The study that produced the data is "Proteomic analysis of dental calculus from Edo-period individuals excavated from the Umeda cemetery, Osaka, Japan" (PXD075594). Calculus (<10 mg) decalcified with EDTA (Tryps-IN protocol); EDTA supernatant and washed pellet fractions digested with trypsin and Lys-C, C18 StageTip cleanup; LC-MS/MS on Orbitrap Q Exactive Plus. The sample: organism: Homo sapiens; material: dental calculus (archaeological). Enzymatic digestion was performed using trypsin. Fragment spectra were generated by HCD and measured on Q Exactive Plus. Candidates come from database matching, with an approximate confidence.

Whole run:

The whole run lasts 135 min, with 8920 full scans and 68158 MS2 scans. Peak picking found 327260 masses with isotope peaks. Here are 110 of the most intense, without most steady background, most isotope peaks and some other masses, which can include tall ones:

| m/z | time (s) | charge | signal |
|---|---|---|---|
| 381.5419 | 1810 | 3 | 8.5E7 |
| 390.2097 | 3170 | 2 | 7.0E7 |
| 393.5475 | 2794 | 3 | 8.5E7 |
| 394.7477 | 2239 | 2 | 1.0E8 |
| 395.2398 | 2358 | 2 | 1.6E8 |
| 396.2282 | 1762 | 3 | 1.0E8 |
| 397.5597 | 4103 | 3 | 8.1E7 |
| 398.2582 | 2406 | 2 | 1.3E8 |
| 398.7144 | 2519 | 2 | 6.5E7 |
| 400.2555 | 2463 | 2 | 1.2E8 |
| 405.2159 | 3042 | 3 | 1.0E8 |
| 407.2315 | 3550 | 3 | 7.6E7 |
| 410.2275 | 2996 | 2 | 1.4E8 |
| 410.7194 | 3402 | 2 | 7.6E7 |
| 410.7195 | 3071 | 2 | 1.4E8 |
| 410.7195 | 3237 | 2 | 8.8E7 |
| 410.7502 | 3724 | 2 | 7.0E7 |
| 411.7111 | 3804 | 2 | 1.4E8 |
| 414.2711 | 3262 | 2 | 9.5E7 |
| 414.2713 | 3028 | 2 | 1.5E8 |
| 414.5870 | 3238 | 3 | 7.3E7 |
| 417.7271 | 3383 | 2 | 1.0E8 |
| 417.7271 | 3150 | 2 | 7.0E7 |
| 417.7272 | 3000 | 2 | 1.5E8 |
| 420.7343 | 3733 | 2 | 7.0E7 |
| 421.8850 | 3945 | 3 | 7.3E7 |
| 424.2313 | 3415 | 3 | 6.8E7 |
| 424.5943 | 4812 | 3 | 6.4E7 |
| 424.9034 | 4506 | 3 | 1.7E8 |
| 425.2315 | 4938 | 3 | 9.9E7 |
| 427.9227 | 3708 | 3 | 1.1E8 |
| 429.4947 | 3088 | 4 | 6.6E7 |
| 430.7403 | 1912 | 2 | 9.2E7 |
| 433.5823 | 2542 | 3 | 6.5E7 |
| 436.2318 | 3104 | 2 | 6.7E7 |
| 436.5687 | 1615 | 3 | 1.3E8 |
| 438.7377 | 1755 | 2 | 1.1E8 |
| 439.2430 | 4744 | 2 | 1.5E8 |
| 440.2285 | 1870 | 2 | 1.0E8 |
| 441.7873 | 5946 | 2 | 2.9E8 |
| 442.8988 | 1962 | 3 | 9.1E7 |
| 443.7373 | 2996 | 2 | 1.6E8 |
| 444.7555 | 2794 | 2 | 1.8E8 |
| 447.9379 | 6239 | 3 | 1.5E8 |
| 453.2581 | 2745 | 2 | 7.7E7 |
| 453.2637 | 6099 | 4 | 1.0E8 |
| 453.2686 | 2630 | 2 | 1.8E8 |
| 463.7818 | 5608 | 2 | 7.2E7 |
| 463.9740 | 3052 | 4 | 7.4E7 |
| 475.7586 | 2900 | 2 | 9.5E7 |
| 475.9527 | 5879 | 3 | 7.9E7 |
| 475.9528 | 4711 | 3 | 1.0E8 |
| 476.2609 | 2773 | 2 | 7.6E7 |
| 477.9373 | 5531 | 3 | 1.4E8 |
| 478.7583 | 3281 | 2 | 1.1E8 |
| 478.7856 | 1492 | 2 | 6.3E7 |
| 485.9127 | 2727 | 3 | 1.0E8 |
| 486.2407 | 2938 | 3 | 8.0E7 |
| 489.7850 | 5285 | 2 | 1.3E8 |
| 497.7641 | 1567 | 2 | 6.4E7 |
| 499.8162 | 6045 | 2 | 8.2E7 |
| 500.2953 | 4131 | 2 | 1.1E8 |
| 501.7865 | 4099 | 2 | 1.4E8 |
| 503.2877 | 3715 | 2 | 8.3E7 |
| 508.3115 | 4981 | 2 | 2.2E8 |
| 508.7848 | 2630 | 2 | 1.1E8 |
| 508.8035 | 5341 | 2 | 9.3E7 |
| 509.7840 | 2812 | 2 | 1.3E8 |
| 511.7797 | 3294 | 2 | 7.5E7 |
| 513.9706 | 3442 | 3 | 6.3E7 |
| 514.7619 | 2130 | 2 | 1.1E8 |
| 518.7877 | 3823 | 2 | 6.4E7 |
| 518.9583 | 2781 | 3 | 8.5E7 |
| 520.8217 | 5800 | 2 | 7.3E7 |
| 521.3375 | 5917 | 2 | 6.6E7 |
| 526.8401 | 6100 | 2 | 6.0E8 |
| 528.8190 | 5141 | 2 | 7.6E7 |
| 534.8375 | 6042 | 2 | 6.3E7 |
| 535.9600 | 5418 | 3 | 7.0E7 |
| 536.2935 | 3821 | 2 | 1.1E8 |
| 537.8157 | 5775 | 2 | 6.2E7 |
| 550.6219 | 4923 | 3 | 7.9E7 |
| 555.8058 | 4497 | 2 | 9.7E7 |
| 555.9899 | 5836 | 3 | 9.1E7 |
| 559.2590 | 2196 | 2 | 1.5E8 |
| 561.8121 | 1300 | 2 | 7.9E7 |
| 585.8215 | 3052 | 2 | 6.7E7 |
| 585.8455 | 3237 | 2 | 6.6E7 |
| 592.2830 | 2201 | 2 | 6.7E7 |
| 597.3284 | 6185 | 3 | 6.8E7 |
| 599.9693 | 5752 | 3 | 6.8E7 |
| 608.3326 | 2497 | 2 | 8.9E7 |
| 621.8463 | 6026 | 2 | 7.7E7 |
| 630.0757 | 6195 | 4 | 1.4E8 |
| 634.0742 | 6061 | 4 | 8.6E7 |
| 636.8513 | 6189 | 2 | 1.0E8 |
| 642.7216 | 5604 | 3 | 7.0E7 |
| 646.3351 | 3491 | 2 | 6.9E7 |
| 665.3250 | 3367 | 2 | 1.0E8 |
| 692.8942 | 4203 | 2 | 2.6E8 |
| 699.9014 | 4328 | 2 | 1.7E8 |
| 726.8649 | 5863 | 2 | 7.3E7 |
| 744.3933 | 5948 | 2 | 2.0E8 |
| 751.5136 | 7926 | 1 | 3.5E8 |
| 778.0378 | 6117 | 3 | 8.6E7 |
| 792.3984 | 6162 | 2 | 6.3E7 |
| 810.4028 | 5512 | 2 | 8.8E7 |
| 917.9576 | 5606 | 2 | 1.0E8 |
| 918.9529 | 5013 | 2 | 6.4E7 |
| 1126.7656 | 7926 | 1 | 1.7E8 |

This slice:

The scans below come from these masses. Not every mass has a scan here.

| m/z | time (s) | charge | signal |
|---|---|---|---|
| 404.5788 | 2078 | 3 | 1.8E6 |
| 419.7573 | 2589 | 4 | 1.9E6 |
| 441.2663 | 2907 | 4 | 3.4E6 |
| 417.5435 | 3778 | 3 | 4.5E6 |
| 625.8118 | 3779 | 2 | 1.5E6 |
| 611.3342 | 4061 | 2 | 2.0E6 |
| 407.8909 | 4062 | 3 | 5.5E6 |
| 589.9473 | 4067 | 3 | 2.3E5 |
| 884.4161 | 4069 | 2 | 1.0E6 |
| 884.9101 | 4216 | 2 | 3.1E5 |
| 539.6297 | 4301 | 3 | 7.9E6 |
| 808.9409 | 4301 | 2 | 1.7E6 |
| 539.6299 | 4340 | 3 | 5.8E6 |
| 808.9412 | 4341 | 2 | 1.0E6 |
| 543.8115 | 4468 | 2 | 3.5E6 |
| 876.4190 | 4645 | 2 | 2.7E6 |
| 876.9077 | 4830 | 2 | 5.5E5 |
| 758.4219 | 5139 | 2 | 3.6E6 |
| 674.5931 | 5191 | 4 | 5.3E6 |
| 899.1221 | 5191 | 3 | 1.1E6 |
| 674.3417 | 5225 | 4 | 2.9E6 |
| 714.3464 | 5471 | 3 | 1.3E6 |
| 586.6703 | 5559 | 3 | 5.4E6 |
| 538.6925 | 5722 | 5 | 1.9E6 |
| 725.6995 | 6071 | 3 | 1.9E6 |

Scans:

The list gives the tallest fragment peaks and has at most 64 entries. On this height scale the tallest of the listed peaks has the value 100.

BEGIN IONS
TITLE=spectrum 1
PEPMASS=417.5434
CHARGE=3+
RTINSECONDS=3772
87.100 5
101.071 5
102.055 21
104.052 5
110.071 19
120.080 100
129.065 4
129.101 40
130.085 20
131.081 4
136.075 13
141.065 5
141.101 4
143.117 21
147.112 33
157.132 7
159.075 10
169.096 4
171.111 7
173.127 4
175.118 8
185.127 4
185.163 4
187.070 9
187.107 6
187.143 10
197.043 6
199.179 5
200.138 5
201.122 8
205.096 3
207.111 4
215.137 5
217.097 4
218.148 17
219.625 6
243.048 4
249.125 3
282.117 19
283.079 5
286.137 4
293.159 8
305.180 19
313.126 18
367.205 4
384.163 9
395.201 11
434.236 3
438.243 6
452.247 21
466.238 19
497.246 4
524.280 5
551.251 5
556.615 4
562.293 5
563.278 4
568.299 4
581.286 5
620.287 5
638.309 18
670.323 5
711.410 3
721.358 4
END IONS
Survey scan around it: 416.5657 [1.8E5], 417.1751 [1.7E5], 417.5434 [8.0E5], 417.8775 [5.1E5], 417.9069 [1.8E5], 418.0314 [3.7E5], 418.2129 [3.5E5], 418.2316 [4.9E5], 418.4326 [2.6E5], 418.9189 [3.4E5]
Annotated peaks: y1 at 147.11, y2 at 218.15, y3 at 305.18, y4 at 452.25, y5 at 581.29, y6 at 638.31, b3 at 282.12, b4 at 395.20, b5 at 466.24, b7 at 670.32, y1-H2O at 129.10, y1-NH3 at 130.09, y2-H2O at 200.14, y2-NH3 at 201.12, y4-H2O at 434.24, y5-H2O at 563.28, a4 at 367.21, a5 at 438.24, int SA-CO at 131.08, int SA-H2O at 141.07, int LA-CO at 157.13, int SA at 159.08, int LA at 185.13, int GE at 187.07, int FG at 205.10, E immonium at 102.06, H immonium at 110.07, F immonium at 120.08
Assignment: SGHLAFGEFSAK, 99%

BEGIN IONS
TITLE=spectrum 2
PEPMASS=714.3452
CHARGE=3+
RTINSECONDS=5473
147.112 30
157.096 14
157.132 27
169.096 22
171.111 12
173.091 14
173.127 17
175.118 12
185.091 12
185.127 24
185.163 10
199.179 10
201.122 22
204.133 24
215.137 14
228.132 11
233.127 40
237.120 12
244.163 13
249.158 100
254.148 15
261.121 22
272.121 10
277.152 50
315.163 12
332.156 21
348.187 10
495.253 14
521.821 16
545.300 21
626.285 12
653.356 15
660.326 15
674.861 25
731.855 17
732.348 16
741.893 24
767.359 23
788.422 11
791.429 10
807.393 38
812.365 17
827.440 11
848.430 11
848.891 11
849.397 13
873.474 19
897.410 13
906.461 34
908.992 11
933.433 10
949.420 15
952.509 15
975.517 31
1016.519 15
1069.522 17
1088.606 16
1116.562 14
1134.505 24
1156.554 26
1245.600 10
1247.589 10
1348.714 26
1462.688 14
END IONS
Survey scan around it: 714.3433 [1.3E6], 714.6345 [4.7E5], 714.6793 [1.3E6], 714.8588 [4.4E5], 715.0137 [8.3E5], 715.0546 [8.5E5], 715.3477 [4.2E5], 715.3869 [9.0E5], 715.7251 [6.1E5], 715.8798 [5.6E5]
Annotated peaks: y1 at 147.11, y2 at 204.13, y4 at 495.25, y5 at 626.29, y6 at 812.37, y7 at 949.42, y9 at 1134.51, y10 at 1247.59, y13 at 1462.69, y14++ at 767.36, y15++ at 848.89, y16++ at 897.41, b2 at 277.15, b3 at 348.19, y3-NH3 at 315.16, a2 at 249.16, int APY at 332.16, y15++ isotope at 849.40
Assignment: YIAPYAGSAIGQHWMYQGK, 99%

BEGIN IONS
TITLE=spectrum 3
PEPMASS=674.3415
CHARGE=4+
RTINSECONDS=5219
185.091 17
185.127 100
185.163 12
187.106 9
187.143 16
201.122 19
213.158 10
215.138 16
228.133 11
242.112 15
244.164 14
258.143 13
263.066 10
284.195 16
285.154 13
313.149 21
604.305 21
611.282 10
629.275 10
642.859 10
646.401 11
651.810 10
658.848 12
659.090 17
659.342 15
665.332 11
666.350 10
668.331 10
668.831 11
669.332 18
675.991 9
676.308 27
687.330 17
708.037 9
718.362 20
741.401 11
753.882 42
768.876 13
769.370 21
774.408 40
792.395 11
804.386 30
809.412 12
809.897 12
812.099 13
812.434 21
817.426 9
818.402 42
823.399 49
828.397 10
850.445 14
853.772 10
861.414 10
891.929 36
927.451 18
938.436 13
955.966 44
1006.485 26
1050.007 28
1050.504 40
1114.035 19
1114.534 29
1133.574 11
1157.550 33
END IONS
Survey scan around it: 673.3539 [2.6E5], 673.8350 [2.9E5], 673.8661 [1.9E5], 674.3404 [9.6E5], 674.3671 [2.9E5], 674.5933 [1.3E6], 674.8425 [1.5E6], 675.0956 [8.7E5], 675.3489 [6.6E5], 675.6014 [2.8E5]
Annotated peaks: y8 at 823.40, y9 at 938.44, y11++ at 604.31, y12++ at 668.83, y13++ at 718.36, y14++ at 753.88, y15++ at 818.40, y16++ at 891.93, y17++ at 927.45, y18++ at 955.97, y19++ at 1006.49, y20++ at 1050.01, y22++ at 1114.04, y23++ at 1157.55, y24+++ at 804.39, b2 at 185.13, b3 at 284.20, y2-NH3 at 187.11, y15-NH3++ at 809.90, int PS at 185.09, int IV-CO at 185.16, int IV at 213.16, int PSG at 242.11, int PSGA at 313.15, y20++ isotope at 1050.50, y22++ isotope at 1114.53
Assignment: AIVPSGASTGAFEAVELRDGGERYGGK, 99%

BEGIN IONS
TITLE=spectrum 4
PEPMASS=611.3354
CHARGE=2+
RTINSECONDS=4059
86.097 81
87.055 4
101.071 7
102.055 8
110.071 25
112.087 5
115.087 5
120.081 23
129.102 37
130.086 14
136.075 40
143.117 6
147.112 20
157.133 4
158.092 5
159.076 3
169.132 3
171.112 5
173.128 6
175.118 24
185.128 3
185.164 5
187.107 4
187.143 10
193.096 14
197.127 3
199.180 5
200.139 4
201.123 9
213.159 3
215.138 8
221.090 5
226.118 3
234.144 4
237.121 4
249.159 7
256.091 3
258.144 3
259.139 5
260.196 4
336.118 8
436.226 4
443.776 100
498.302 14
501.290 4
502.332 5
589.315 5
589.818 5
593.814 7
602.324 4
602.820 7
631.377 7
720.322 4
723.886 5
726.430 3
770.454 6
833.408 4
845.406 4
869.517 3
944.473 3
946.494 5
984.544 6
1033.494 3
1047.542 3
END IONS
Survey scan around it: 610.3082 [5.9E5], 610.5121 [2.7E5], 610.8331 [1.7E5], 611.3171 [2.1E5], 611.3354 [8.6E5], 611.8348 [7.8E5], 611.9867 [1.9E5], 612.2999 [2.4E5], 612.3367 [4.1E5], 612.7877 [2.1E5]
Annotated peaks: y1 at 175.12, y4 at 502.33, y5 at 631.38, y7++ at 443.78, y8++ at 501.29, b2 at 221.09, b3 at 336.12, b6 at 720.32, b7 at 833.41, b8 at 946.49, b9 at 1047.54, y1-NH3 at 158.09, y2-NH3 at 259.14, y6-NH3 at 770.45, y7-NH3 at 869.52, y8-NH3 at 984.54, a2 at 193.10, prec-H2O++ at 602.32, prec-NH3++ at 602.82, int IT-CO at 187.14, int IT-H2O at 197.13, int IT at 215.14, int VREI at 498.30, L/I immonium at 86.10, E immonium at 102.06, R-NH3 immonium at 112.09, Y immonium at 136.08
Assignment: GYDVREIITR, 99%

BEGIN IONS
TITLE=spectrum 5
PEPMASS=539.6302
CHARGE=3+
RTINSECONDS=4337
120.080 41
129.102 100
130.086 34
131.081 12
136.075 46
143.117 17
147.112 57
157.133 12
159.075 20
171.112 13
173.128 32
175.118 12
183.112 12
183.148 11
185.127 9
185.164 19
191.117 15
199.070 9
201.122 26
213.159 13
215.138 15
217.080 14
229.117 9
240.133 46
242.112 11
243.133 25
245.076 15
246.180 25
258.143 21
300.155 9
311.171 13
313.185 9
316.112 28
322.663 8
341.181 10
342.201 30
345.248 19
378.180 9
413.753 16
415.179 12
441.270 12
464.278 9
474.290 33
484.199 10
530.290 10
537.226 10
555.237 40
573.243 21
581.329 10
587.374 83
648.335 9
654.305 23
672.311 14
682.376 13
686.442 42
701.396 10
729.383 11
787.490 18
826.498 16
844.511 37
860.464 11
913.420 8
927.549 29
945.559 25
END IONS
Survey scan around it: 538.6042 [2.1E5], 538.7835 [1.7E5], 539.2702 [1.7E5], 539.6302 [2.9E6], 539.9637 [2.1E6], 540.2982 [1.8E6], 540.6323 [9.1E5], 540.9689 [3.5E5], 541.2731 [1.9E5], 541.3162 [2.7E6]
Annotated peaks: y1 at 147.11, y2 at 246.18, y3 at 345.25, y3++ at 173.13, y4 at 474.29, y5 at 587.37, y6 at 686.44, y7 at 787.49, y8 at 844.51, y9 at 945.56, b2 at 258.14, b5 at 573.24, b6 at 672.31, y1-H2O at 129.10, y1-NH3 at 130.09, y8-H2O at 826.50, y8-H2O++ at 413.75, y9-H2O at 927.55, y9-H2O++ at 464.28, b2-H2O at 240.13, b4-H2O at 484.20, b5-H2O at 555.24, b6-H2O at 654.31, b7-H2O++ at 378.18, b9-H2O at 913.42, int TG-CO at 131.08, int AV-CO at 143.12, int TG at 159.08, int AV at 171.11, int VT-H2O at 183.11, int VI-CO at 185.16, int VT at 201.12, int VI at 213.16, int IE-CO at 215.14, int DE-CO at 217.08, int EV at 229.12, int IE at 243.13, int DE at 245.08, int EAV at 300.16, int DEA at 316.11, int VIE at 342.20, int DEAV at 415.18, int VIEV at 441.27
Assignment: EKDEAVTGTVIEVVK, 99%

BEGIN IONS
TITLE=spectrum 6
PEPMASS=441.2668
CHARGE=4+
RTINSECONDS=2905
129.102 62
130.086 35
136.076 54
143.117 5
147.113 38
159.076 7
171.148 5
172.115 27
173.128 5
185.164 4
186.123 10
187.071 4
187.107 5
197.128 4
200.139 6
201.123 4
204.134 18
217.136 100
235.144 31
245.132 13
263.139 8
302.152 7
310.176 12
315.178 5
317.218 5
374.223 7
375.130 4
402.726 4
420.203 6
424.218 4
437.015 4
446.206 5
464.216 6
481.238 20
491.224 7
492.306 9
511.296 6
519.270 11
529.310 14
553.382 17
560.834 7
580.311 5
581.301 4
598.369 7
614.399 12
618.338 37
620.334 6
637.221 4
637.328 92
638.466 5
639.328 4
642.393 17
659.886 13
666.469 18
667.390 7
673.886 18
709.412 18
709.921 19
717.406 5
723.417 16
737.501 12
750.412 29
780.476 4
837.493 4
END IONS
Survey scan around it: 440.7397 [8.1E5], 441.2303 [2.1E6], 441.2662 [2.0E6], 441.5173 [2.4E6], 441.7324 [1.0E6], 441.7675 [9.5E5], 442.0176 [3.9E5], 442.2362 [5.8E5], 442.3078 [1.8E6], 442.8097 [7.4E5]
Annotated peaks: y1 at 147.11, y2 at 204.13, y3 at 317.22, y10++ at 492.31, y11++ at 560.83, y11+++ at 374.22, b2 at 159.08, b3 at 315.18, b5 at 529.31, b6 at 642.39, b13++ at 673.89, b14++ at 723.42, y1-H2O at 129.10, y1-NH3 at 130.09, y2-H2O at 186.12, y2-NH3 at 187.11, b5-H2O at 511.30, a6 at 614.40, prec-NH3++++ at 437.02
Assignment: SARITIHSARPGVVIGK, 99%

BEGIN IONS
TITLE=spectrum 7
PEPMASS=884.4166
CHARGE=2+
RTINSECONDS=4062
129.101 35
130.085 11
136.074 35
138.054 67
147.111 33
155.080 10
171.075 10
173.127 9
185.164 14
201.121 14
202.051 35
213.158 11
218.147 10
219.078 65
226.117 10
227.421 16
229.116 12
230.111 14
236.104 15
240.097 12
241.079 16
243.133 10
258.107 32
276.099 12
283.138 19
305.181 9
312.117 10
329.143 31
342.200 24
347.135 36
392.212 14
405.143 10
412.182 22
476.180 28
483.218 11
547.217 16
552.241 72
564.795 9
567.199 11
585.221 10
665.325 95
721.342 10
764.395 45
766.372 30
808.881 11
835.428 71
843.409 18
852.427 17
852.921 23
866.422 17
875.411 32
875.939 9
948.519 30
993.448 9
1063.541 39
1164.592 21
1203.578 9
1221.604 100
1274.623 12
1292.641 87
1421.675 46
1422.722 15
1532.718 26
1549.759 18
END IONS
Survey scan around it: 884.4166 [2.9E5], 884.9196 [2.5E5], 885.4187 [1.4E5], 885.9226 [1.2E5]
Annotated peaks: y1 at 147.11, y2 at 218.15, y3 at 305.18, y4 at 392.21, y5 at 552.24, y6 at 665.33, y7 at 764.40, y8 at 835.43, y9 at 948.52, y10 at 1063.54, y11 at 1164.59, y12 at 1221.60, y13 at 1292.64, y14 at 1421.68, y15 at 1549.76, b2 at 219.08, b3 at 347.14, b4 at 476.18, b5 at 547.22, y1-H2O at 129.10, y1-NH3 at 130.09, y2-NH3 at 201.12, y12-H2O at 1203.58, y13-H2O at 1274.62, y15-NH3 at 1532.72, y15-H2O++ at 766.37, b2-CH4SO at 155.08, b3-CH4SO at 283.14, b4-CH4SO at 412.18, b5-CH4SO at 483.22, prec-H2O++ at 875.41, int VL-CO at 185.16, int VL at 213.16, int DI at 229.12, int AGT at 230.11, int QE-H2O at 240.10, int QE at 258.11, int M[+15.9949]Q at 276.10, int QEA at 329.14, int M[+15.9949]QE at 405.14
Assignment: AM[+15.9949]QEAGTDIAVLC[+57.0215]SSAK, 99%

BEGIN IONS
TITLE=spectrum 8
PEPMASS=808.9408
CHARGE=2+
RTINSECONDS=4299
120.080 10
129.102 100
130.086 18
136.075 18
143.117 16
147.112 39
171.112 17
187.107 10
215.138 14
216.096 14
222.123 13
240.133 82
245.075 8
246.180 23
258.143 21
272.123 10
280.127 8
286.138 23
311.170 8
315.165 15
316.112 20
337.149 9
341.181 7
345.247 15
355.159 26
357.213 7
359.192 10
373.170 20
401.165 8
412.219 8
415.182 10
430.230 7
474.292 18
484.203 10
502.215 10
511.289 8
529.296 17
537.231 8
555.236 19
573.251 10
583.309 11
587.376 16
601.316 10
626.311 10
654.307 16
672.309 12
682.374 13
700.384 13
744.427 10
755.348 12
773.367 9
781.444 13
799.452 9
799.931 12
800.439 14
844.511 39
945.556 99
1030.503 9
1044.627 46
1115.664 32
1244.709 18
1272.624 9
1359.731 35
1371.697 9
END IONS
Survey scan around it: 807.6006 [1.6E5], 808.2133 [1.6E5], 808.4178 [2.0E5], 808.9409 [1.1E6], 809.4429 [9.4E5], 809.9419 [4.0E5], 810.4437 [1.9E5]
Same neutral mass as scan 5, at another charge. The peaks in common include that scan's b6, y1, y2, y3, y4, y5, y8 and y9.
Annotated peaks: y1 at 147.11, y2 at 246.18, y3 at 345.25, y4 at 474.29, y5 at 587.38, y8 at 844.51, y9 at 945.56, y10 at 1044.63, y11 at 1115.66, y12 at 1244.71, y13 at 1359.73, y14++ at 744.43, b2 at 258.14, b3 at 373.17, b4 at 502.22, b5 at 573.25, b6 at 672.31, b7 at 773.37, b10 at 1030.50, b12 at 1272.62, b13 at 1371.70, y1-H2O at 129.10, y1-NH3 at 130.09, b2-H2O at 240.13, b3-H2O at 355.16, b4-H2O at 484.20, b5-H2O at 555.24, b6-H2O at 654.31, b7-H2O at 755.35, prec-H2O++ at 799.93, int AV-CO at 143.12, int AV at 171.11, int DE at 245.08, int DEA at 316.11, int VTGT at 359.19, int DEAV at 415.18, prec-H2O++ isotope at 800.44
Assignment: EKDEAVTGTVIEVVK, 99%

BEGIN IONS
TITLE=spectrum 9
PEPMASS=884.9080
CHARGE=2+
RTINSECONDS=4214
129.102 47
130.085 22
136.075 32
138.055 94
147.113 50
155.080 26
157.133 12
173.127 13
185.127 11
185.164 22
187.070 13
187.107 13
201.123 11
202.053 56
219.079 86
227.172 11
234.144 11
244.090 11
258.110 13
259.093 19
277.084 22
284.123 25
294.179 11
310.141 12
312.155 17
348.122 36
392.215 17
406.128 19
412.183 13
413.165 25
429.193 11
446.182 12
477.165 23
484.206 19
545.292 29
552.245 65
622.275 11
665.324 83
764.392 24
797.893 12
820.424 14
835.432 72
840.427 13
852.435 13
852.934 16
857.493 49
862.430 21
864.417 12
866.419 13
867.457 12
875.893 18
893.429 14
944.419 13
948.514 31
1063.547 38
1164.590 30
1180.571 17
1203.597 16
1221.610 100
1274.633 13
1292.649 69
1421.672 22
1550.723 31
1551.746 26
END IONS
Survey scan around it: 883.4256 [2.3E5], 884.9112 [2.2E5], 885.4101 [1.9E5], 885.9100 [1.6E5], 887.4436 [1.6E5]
Compared with scan 7, this peptide measures about 0.98 Da heavier. Shared peaks include that scan's y6, y7, y8, y9, y10, y11, y12 and y13. Moved by the same mass: that scan's b3 to 348.12, b4 to 477.17, y15 to 1550.72.
Annotated peaks: y1 at 147.11, y4 at 392.22, y5 at 552.25, y6 at 665.32, y7 at 764.39, y8 at 835.43, y9 at 948.51, y10 at 1063.55, y11 at 1164.59, y12 at 1221.61, y13 at 1292.65, y15 at 1550.72, b2 at 219.08, b3 at 348.12, b4 at 477.17, y1-H2O at 129.10, y1-NH3 at 130.09, y2-NH3 at 201.12, y12-H2O at 1203.60, y13-H2O at 1274.63, b2-CH4SO at 155.08, b3-CH4SO at 284.12, b4-CH4SO at 413.17, prec-H2O++ at 875.89, int IA-CO at 157.13, int IA at 185.13, int EAG at 258.11, int Q[+0.9840]E at 259.09, int M[+15.9949]Q[+0.9840] at 277.08, int M[+15.9949]Q[+0.9840]E at 406.13
Assignment: AM[+15.9949]Q[+0.9840]EAGTDIAVLC[+57.0215]SSAK, 99%

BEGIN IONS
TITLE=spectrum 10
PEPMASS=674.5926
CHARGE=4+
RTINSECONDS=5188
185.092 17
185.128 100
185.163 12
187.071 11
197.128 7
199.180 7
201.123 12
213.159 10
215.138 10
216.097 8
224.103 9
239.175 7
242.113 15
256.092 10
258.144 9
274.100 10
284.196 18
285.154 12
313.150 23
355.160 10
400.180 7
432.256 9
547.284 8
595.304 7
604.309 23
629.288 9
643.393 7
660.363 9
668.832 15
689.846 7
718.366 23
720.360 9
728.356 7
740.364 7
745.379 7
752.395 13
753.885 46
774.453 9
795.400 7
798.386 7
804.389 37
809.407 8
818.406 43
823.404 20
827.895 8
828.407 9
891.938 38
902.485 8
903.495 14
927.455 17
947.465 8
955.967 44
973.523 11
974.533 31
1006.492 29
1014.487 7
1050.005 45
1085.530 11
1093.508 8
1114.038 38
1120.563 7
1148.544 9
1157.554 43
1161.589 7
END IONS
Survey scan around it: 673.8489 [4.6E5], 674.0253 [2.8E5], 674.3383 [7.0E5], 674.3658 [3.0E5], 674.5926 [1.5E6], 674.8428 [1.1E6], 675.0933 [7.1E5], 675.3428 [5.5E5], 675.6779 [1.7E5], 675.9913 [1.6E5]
Annotated peaks: y8 at 823.40, y11++ at 604.31, y12++ at 668.83, y13++ at 718.37, y14++ at 753.89, y15++ at 818.41, y16++ at 891.94, y17++ at 927.46, y18++ at 955.97, y19++ at 1006.49, y20++ at 1050.01, y21++ at 1085.53, y22++ at 1114.04, y23++ at 1157.55, y24+++ at 804.39, b2 at 185.13, b3 at 284.20, y11-H2O++ at 595.30, y15-H2O++ at 809.41, y23-H2O++ at 1148.54, int PS at 185.09, int IV-CO at 185.16, int GE at 187.07, int VP at 197.13, int IV at 213.16, int SGA at 216.10, int PSG-H2O at 224.10, int PSG at 242.11, int PSGA at 313.15, int PSGAS at 400.18
Assignment: AIVPSGASTGAFEAVELRDGGERYGGK selected as M+1, 99%

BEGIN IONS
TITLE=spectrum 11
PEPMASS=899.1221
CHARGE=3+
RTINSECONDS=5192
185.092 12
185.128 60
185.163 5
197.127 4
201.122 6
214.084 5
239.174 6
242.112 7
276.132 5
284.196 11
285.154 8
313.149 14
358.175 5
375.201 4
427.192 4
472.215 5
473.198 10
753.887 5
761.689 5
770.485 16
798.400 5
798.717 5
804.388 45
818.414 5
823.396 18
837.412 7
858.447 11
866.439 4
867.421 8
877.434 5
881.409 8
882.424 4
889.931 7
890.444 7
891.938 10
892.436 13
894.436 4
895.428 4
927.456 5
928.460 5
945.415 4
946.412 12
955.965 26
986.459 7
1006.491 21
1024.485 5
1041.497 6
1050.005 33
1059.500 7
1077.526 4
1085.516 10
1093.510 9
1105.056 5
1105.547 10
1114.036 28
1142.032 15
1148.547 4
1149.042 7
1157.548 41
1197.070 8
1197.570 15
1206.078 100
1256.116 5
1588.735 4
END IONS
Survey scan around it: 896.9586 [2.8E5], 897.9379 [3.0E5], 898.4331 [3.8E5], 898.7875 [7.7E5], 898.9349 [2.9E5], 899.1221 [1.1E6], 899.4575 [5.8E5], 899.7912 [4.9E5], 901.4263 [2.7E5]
Annotated peaks: y8 at 823.40, y14++ at 753.89, y16++ at 891.94, y17++ at 927.46, y18++ at 955.97, y19++ at 1006.49, y20++ at 1050.01, y21++ at 1085.52, y22++ at 1114.04, y23++ at 1157.55, y24++ at 1206.08, y24+++ at 804.39, y25+++ at 837.41, b2 at 185.13, b3 at 284.20, y20-NH3++ at 1041.50, y23-H2O++ at 1148.55, y23-NH3++ at 1149.04, y24-H2O++ at 1197.07, y24-NH3++ at 1197.57, int PS at 185.09, int VP at 197.13, int PSG at 242.11, int GAF at 276.13, int PSGA at 313.15, y16++ isotope at 892.44
Assignment: AIVPSGASTGAFEAVELRDGGERYGGK selected as M+1, 99%

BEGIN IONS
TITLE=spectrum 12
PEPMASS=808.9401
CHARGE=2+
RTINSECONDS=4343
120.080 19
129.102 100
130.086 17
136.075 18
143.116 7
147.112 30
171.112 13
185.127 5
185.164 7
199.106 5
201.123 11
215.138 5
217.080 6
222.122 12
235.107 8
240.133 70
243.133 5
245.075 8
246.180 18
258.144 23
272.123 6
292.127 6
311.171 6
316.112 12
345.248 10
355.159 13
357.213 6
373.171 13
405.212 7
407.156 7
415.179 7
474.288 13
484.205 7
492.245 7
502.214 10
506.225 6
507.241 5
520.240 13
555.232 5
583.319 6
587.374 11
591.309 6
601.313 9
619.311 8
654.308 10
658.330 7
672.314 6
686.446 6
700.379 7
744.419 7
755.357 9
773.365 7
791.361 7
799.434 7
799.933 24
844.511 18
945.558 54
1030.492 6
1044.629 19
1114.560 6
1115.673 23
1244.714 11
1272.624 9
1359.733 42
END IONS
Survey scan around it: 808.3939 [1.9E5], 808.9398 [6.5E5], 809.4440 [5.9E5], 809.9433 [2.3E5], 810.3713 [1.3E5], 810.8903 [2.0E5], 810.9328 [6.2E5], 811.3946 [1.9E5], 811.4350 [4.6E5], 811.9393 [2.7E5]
The same precursor as scan 8. Shared peaks include scan 8's y5, y8, y9, y10, y11, y12, y13 and y14++.
Annotated peaks: y1 at 147.11, y2 at 246.18, y3 at 345.25, y4 at 474.29, y5 at 587.37, y6 at 686.45, y8 at 844.51, y9 at 945.56, y10 at 1044.63, y11 at 1115.67, y12 at 1244.71, y13 at 1359.73, y14++ at 744.42, b2 at 258.14, b3 at 373.17, b4 at 502.21, b6 at 672.31, b7 at 773.37, b10 at 1030.49, b12 at 1272.62, y1-H2O at 129.10, y1-NH3 at 130.09, b2-H2O at 240.13, b3-H2O at 355.16, b4-H2O at 484.21, b5-H2O at 555.23, b6-H2O at 654.31, b7-H2O at 755.36, b10-NH3++ at 507.24, prec-H2O++ at 799.93, int AV-CO at 143.12, int AV at 171.11, int VT at 201.12, int IE-CO at 215.14, int DE-CO at 217.08, int IE at 243.13, int DE at 245.08, int DEA at 316.11, int DEAV at 415.18
Assignment: EKDEAVTGTVIEVVK, 99%

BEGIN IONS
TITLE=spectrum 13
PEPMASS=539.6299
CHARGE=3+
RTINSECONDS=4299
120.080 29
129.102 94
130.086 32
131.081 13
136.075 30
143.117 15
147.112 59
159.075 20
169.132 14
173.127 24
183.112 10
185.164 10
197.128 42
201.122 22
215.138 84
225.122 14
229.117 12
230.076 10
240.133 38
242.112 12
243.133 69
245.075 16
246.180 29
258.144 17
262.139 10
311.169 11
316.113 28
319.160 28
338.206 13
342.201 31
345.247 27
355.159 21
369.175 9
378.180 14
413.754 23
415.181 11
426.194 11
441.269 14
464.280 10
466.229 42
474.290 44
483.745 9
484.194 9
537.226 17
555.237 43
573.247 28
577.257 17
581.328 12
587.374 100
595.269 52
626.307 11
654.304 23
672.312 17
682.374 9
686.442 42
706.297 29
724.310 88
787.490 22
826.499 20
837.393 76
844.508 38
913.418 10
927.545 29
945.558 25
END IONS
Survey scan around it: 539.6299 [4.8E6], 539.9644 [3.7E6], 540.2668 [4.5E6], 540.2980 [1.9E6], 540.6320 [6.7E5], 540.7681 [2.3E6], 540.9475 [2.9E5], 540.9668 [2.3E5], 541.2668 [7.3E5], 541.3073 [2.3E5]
The same neutral mass as scan 8, at another charge and at about the same time. The peaks in common include that scan's b6, y1, y2, y3, y4, y5, y8 and y9.
Annotated peaks: y1 at 147.11, y2 at 246.18, y3 at 345.25, y3++ at 173.13, y4 at 474.29, y5 at 587.37, y6 at 686.44, y7 at 787.49, y8 at 844.51, y9 at 945.56, b2 at 258.14, b5 at 573.25, b6 at 672.31, y1-H2O at 129.10, y1-NH3 at 130.09, y8-H2O at 826.50, y8-H2O++ at 413.75, y9-H2O at 927.55, y9-H2O++ at 464.28, b2-H2O at 240.13, b3-H2O at 355.16, b5-H2O at 555.24, b6-H2O at 654.30, b7-H2O++ at 378.18, b9-H2O at 913.42, int TG-CO at 131.08, int TG at 159.08, int VT-H2O at 183.11, int VT at 201.12, int IE-CO at 215.14, int IE-H2O at 225.12, int EV at 229.12, int IE at 243.13, int DE at 245.08, int DEA at 316.11, int VIE at 342.20, int DEAV at 415.18, int VIEV at 441.27
Assignment: EKDEAVTGTVIEVVK, 99%

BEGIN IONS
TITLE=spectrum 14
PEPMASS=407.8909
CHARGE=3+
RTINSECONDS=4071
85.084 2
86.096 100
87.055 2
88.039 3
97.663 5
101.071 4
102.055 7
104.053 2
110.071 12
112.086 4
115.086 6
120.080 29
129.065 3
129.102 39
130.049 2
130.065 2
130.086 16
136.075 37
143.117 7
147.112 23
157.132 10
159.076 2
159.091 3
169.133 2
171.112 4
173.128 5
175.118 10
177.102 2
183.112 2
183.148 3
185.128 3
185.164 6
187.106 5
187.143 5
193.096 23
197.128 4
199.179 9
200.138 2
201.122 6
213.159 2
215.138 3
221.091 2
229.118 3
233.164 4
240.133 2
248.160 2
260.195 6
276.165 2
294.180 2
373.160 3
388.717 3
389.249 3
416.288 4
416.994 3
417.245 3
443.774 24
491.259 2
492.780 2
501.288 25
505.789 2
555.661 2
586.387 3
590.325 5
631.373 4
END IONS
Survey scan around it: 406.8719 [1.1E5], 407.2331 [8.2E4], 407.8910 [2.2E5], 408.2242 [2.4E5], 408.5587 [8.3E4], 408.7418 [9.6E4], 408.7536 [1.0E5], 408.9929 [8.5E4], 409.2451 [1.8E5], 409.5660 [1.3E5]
Same neutral mass as scan 4, at another charge and at about the same time. Shared peaks include scan 4's b2, y1, y5, y7++ and y8++.
Annotated peaks: y1 at 175.12, y2 at 276.17, y3 at 389.25, y5 at 631.37, y7++ at 443.77, y8++ at 501.29, b2 at 221.09, a2 at 193.10, int IT-CO at 187.14, int IT-H2O at 197.13, int IT at 215.14, L/I immonium at 86.10, D immonium at 88.04, E immonium at 102.06, R-NH3 immonium at 112.09, Y immonium at 136.08
Assignment: GYDVREIITR, 95%

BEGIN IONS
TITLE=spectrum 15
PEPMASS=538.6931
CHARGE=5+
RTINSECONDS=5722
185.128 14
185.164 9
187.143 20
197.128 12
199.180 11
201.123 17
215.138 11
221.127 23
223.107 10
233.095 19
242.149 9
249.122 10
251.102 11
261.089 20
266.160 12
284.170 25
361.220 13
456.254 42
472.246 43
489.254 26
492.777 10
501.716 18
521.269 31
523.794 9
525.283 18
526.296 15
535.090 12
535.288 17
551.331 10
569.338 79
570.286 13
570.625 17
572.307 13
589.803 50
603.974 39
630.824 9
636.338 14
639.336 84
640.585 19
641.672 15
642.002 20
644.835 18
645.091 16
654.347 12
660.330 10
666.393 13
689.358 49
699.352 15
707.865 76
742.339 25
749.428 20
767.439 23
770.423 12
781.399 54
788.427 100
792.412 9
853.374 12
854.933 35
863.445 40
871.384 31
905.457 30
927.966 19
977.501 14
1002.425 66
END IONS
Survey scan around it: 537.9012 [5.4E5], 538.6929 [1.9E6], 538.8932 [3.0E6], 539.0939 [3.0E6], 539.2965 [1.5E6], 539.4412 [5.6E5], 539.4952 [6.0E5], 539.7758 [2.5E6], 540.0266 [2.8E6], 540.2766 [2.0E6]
Annotated peaks: y8++ at 525.28, y9++ at 589.80, y10++ at 639.34, y11++ at 707.87, y11+++ at 472.25, y12++ at 781.40, y12+++ at 521.27, y13++ at 854.93, y13+++ at 570.29, y14++ at 905.46, y14+++ at 603.97, y15+++ at 641.67, b2 at 185.13, b5 at 569.34, b6 at 666.39, b7 at 767.44, y10-NH3++ at 630.82, y11-NH3++ at 699.35, b5-H2O at 551.33, b7-H2O at 749.43, prec-H2O^5 at 535.09, prec-NH3^5 at 535.29, int TL-CO at 187.14, int TL-H2O at 197.13, int TL at 215.14, int TF-CO at 221.13, int LQ at 242.15, int TF at 249.12, int ARLD at 456.25, y13+++ isotope at 570.63, y15+++ isotope at 642.00
Assignment: IARLDPTLTFFHVELQHERNPR, 99%

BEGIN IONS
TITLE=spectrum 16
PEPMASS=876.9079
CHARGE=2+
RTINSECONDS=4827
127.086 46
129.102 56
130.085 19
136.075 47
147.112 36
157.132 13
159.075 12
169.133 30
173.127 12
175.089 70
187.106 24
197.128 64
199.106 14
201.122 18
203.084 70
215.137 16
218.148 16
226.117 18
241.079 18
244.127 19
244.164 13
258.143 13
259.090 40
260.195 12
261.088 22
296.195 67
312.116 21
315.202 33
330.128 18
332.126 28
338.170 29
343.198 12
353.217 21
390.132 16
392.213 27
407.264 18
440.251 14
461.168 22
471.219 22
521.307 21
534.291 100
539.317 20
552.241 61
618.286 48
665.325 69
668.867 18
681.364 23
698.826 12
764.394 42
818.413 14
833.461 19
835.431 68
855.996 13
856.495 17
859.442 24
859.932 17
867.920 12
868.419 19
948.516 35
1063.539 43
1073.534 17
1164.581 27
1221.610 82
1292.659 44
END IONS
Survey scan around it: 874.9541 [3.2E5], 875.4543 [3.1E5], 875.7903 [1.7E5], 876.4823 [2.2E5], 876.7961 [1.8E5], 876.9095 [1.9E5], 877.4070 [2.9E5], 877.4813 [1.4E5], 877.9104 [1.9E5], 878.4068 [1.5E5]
Relative to scan 9, this peptide measures about 16.00 Da lighter. The peaks in common include scan 9's y6, y7, y8, y9, y10, y11, y12 and y13. Shifted by that mass: scan 9's b2 to 203.08, b3 to 332.13, b4 to 461.17.
Annotated peaks: y1 at 147.11, y2 at 218.15, y4 at 392.21, y5 at 552.24, y6 at 665.33, y7 at 764.39, y8 at 835.43, y9 at 948.52, y10 at 1063.54, y11 at 1164.58, y12 at 1221.61, y13 at 1292.66, b2 at 203.08, b3 at 332.13, b4 at 461.17, y1-H2O at 129.10, y1-NH3 at 130.09, y2-NH3 at 201.12, a2 at 175.09, int GT at 159.08, int Q[+0.9840]E-H2O at 241.08, int Q[+0.9840]E at 259.09, int MQ[+0.9840] at 261.09, int Q[+0.9840]EA-H2O at 312.12, int Q[+0.9840]EA at 330.13, int MQ[+0.9840]E at 390.13
Assignment: AMQ[+0.9840]EAGTDIAVLC[+57.0215]SSAK, 99%

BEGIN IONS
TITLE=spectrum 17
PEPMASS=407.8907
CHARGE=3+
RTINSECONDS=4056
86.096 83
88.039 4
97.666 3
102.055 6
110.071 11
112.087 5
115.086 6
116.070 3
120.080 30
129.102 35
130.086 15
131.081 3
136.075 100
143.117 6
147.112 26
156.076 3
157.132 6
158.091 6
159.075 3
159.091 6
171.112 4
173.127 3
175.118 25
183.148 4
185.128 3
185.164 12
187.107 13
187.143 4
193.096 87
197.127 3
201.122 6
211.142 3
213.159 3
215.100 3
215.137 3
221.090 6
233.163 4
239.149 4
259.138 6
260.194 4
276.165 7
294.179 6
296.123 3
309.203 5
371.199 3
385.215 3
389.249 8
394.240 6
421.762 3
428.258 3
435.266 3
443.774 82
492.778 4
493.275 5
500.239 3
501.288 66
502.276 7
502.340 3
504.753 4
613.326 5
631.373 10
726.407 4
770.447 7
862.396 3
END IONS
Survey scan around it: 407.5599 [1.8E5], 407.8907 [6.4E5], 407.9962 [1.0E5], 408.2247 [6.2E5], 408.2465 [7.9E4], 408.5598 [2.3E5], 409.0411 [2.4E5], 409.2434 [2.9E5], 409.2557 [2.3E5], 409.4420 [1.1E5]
Same precursor as scan 14 and at about the same time. The peaks in common include that scan's b2, y1, y2, y3, y5, y7++ and y8++.
Annotated peaks: y1 at 175.12, y2 at 276.17, y3 at 389.25, y5 at 631.37, y6++ at 394.24, y7++ at 443.77, y8++ at 501.29, b2 at 221.09, y1-NH3 at 158.09, y2-NH3 at 259.14, y6-NH3 at 770.45, y7-NH3++ at 435.27, y8-NH3++ at 492.78, a2 at 193.10, int DV-CO at 187.11, int IT-CO at 187.14, int IT-H2O at 197.13, int DV at 215.10, int IT at 215.14, int DVR at 371.20, int VRE at 385.22, L/I immonium at 86.10, D immonium at 88.04, E immonium at 102.06, R-NH3 immonium at 112.09, Y immonium at 136.08, y8-NH3++ isotope at 493.28
Assignment: GYDVREIITR, 99%

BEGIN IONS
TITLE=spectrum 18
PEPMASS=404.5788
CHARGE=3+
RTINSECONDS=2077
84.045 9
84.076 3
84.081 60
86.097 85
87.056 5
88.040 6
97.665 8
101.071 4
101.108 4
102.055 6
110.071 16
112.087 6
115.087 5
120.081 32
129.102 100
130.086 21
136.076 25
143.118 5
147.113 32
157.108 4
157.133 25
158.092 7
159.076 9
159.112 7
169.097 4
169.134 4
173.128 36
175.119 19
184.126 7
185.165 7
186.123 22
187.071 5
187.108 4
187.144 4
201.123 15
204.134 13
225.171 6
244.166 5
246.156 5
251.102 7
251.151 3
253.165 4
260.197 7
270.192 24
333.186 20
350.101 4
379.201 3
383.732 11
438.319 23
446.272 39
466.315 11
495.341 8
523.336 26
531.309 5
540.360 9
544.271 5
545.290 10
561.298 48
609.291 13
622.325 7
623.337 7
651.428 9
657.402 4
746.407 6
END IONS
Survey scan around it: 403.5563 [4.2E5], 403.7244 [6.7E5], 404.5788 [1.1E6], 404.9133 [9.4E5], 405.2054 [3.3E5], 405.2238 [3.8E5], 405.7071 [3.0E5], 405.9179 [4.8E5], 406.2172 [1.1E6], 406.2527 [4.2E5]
Annotated peaks: y1 at 175.12, y2 at 246.16, y3 at 333.19, y4 at 446.27, y5 at 561.30, b2 at 270.19, b3++ at 184.13, b4 at 466.32, b5 at 523.34, b6 at 651.43, b7++ at 383.73, y1-H2O at 157.11, y1-NH3 at 158.09, y5-NH3 at 544.27, b2-NH3 at 253.17, a4 at 438.32, a5 at 495.34, K-NH3 immonium at 84.08, L/I immonium at 86.10, D immonium at 88.04, K immonium at 101.11, R-NH3 immonium at 112.09
Assignment: RLPVGKDISAR, 99%

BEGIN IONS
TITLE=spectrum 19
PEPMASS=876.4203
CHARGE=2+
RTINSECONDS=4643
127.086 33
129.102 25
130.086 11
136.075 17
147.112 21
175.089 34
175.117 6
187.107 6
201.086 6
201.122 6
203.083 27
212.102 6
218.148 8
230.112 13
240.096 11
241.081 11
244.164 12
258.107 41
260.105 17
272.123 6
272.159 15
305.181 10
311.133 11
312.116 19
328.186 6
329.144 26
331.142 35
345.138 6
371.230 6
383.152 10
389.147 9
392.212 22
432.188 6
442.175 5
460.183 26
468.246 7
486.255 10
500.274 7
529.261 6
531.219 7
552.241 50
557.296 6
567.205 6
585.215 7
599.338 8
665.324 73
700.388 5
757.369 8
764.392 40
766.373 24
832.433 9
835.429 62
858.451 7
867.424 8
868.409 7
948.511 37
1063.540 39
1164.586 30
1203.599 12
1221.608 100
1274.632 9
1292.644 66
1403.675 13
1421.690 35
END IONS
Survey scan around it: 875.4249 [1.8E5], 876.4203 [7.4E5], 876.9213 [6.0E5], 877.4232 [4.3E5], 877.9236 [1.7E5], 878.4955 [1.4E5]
Against scan 16, this peptide measures about 0.98 Da lighter. Recurring here: scan 16's y6, y7, y8, y9, y10, y11, y12 and y13. Shifted by that mass: that scan's b3 to 331.14, b4 to 460.18.
Annotated peaks: y1 at 147.11, y2 at 218.15, y3 at 305.18, y4 at 392.21, y5 at 552.24, y6 at 665.32, y7 at 764.39, y8 at 835.43, y9 at 948.51, y10 at 1063.54, y11 at 1164.59, y12 at 1221.61, y13 at 1292.64, y14 at 1421.69, b2 at 203.08, b3 at 331.14, b4 at 460.18, b5 at 531.22, y1-H2O at 129.10, y1-NH3 at 130.09, y2-NH3 at 201.12, y12-H2O at 1203.60, y13-H2O at 1274.63, y14-H2O at 1403.68, y15-H2O++ at 766.37, b4-H2O at 442.18, a2 at 175.09, a4 at 432.19, int EA at 201.09, int AGT-H2O at 212.10, int AGT at 230.11, int QE-H2O at 240.10, int QE at 258.11, int MQ at 260.11, int QEA-H2O at 311.13, int QEA at 329.14, int AGTD at 345.14, int MQE at 389.15
Assignment: AMQEAGTDIAVLC[+57.0215]SSAK, 99%

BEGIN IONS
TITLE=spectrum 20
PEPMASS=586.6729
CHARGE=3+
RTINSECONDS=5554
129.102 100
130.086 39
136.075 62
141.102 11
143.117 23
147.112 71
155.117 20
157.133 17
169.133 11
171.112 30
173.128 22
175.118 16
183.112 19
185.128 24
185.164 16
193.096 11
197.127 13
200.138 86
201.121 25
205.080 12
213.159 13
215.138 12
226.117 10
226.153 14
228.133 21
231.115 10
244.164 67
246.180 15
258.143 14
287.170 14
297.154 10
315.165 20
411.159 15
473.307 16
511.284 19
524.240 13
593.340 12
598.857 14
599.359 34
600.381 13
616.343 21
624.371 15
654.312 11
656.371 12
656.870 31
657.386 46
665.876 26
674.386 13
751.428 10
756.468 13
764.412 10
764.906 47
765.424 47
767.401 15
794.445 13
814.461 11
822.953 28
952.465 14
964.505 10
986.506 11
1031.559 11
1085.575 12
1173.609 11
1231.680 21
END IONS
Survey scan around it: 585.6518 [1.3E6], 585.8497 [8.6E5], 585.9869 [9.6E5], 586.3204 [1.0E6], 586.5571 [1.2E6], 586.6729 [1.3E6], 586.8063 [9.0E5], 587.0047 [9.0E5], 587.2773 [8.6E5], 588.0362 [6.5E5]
Annotated peaks: y1 at 147.11, y2 at 246.18, y5 at 473.31, y10 at 1031.56, y12 at 1231.68, y12++ at 616.34, y13++ at 665.88, y16++ at 794.45, y17++ at 822.95, b2 at 171.11, b3 at 258.14, b4 at 315.17, y1-H2O at 129.10, y1-NH3 at 130.09, y13-H2O++ at 656.87, b4-H2O at 297.15, a2 at 143.12, a4 at 287.17, int VGA at 228.13
Assignment: IGSGLVTVMVRGDVGAVK, 90%

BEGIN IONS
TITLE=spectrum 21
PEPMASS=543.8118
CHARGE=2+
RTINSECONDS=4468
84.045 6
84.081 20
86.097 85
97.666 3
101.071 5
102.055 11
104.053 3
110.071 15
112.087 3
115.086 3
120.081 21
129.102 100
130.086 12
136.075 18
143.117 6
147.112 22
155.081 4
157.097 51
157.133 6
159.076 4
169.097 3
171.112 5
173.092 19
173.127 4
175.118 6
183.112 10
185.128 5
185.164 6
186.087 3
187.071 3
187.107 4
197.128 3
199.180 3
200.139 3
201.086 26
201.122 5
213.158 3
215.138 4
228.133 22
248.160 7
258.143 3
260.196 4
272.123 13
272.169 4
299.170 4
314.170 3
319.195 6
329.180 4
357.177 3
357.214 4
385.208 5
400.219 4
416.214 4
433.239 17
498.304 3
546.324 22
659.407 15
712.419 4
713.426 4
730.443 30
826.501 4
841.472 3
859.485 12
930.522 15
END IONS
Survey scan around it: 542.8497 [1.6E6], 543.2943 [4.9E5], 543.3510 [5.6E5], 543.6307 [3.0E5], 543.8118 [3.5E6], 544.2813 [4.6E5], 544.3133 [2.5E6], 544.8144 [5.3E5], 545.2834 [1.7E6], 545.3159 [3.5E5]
Annotated peaks: y1 at 147.11, y2 at 248.16, y3 at 319.20, y4 at 433.24, y5 at 546.32, y6 at 659.41, y7 at 730.44, y8 at 859.49, y9 at 930.52, b2 at 157.10, b3 at 228.13, b4 at 357.18, y1-NH3 at 130.09, y4-NH3 at 416.21, y7-NH3++ at 357.21, y8-H2O at 841.47, a2 at 129.10, a3 at 200.14, a4 at 329.18, int VA-CO at 143.12, int AT-H2O at 155.08, int AI-CO at 157.13, int VA at 171.11, int AT at 173.09, int AI at 185.13, int NA at 186.09, int AE at 201.09, int AEA at 272.12, int INA at 299.17, int EAI at 314.17, int AEAI at 385.21, int INAT at 400.22, E-H2O immonium at 84.05, K-NH3 immonium at 84.08, L/I immonium at 86.10, E immonium at 102.06
Assignment: GVAEAIINATK, 99%

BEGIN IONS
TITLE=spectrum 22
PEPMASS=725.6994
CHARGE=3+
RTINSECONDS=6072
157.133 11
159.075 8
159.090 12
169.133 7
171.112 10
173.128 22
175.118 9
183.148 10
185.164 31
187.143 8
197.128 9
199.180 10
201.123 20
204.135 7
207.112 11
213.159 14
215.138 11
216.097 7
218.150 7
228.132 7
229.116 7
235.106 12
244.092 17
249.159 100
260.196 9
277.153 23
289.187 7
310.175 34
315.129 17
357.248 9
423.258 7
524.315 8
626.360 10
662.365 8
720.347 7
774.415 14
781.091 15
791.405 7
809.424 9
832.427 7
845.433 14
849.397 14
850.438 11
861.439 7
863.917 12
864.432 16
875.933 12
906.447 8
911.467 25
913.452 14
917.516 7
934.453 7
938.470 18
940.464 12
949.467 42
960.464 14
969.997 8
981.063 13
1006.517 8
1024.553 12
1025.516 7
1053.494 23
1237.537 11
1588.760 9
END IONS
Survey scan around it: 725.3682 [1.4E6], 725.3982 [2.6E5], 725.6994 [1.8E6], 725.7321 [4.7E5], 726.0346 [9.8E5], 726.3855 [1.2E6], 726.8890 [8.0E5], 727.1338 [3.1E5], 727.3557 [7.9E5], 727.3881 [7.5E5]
Annotated peaks: y2 at 310.18, y3 at 423.26, y7 at 845.43, y8 at 960.46, y15++ at 875.93, y16++ at 949.47, b2 at 277.15, y16-H2O++ at 940.46, a2 at 249.16
Assignment: YIFATRVSFEDGTYTIYK selected as M+1, 90%

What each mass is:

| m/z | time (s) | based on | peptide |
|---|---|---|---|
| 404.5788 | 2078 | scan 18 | RLPVGKDISAR |
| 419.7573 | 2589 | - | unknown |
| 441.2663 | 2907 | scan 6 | SARITIHSARPGVVIGK |
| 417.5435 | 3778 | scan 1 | SGHLAFGEFSAK |
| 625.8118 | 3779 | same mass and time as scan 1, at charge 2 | SGHLAFGEFSAK |
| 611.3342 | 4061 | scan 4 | GYDVREIITR |
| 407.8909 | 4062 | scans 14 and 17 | GYDVREIITR |
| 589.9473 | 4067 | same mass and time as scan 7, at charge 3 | AM[+15.9949]QEAGTDIAVLC[+57.0215]SSAK |
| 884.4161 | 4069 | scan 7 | AM[+15.9949]QEAGTDIAVLC[+57.0215]SSAK |
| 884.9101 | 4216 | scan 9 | AM[+15.9949]Q[+0.9840]EAGTDIAVLC[+57.0215]SSAK |
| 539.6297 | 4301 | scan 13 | EKDEAVTGTVIEVVK |
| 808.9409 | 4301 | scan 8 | EKDEAVTGTVIEVVK |
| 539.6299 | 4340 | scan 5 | EKDEAVTGTVIEVVK |
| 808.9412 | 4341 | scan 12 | EKDEAVTGTVIEVVK |
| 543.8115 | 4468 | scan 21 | GVAEAIINATK |
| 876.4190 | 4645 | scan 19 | AMQEAGTDIAVLC[+57.0215]SSAK |
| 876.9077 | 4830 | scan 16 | AMQ[+0.9840]EAGTDIAVLC[+57.0215]SSAK |
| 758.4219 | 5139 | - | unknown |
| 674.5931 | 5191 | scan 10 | AIVPSGASTGAFEAVELRDGGERYGGK selected as M+1 |
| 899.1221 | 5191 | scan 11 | AIVPSGASTGAFEAVELRDGGERYGGK selected as M+1 |
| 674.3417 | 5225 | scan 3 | AIVPSGASTGAFEAVELRDGGERYGGK |
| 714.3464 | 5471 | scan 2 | YIAPYAGSAIGQHWMYQGK |
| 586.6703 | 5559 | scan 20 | IGSGLVTVMVRGDVGAVK |
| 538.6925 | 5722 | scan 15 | IARLDPTLTFFHVELQHERNPR |
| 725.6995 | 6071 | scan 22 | YIFATRVSFEDGTYTIYK selected as M+1 |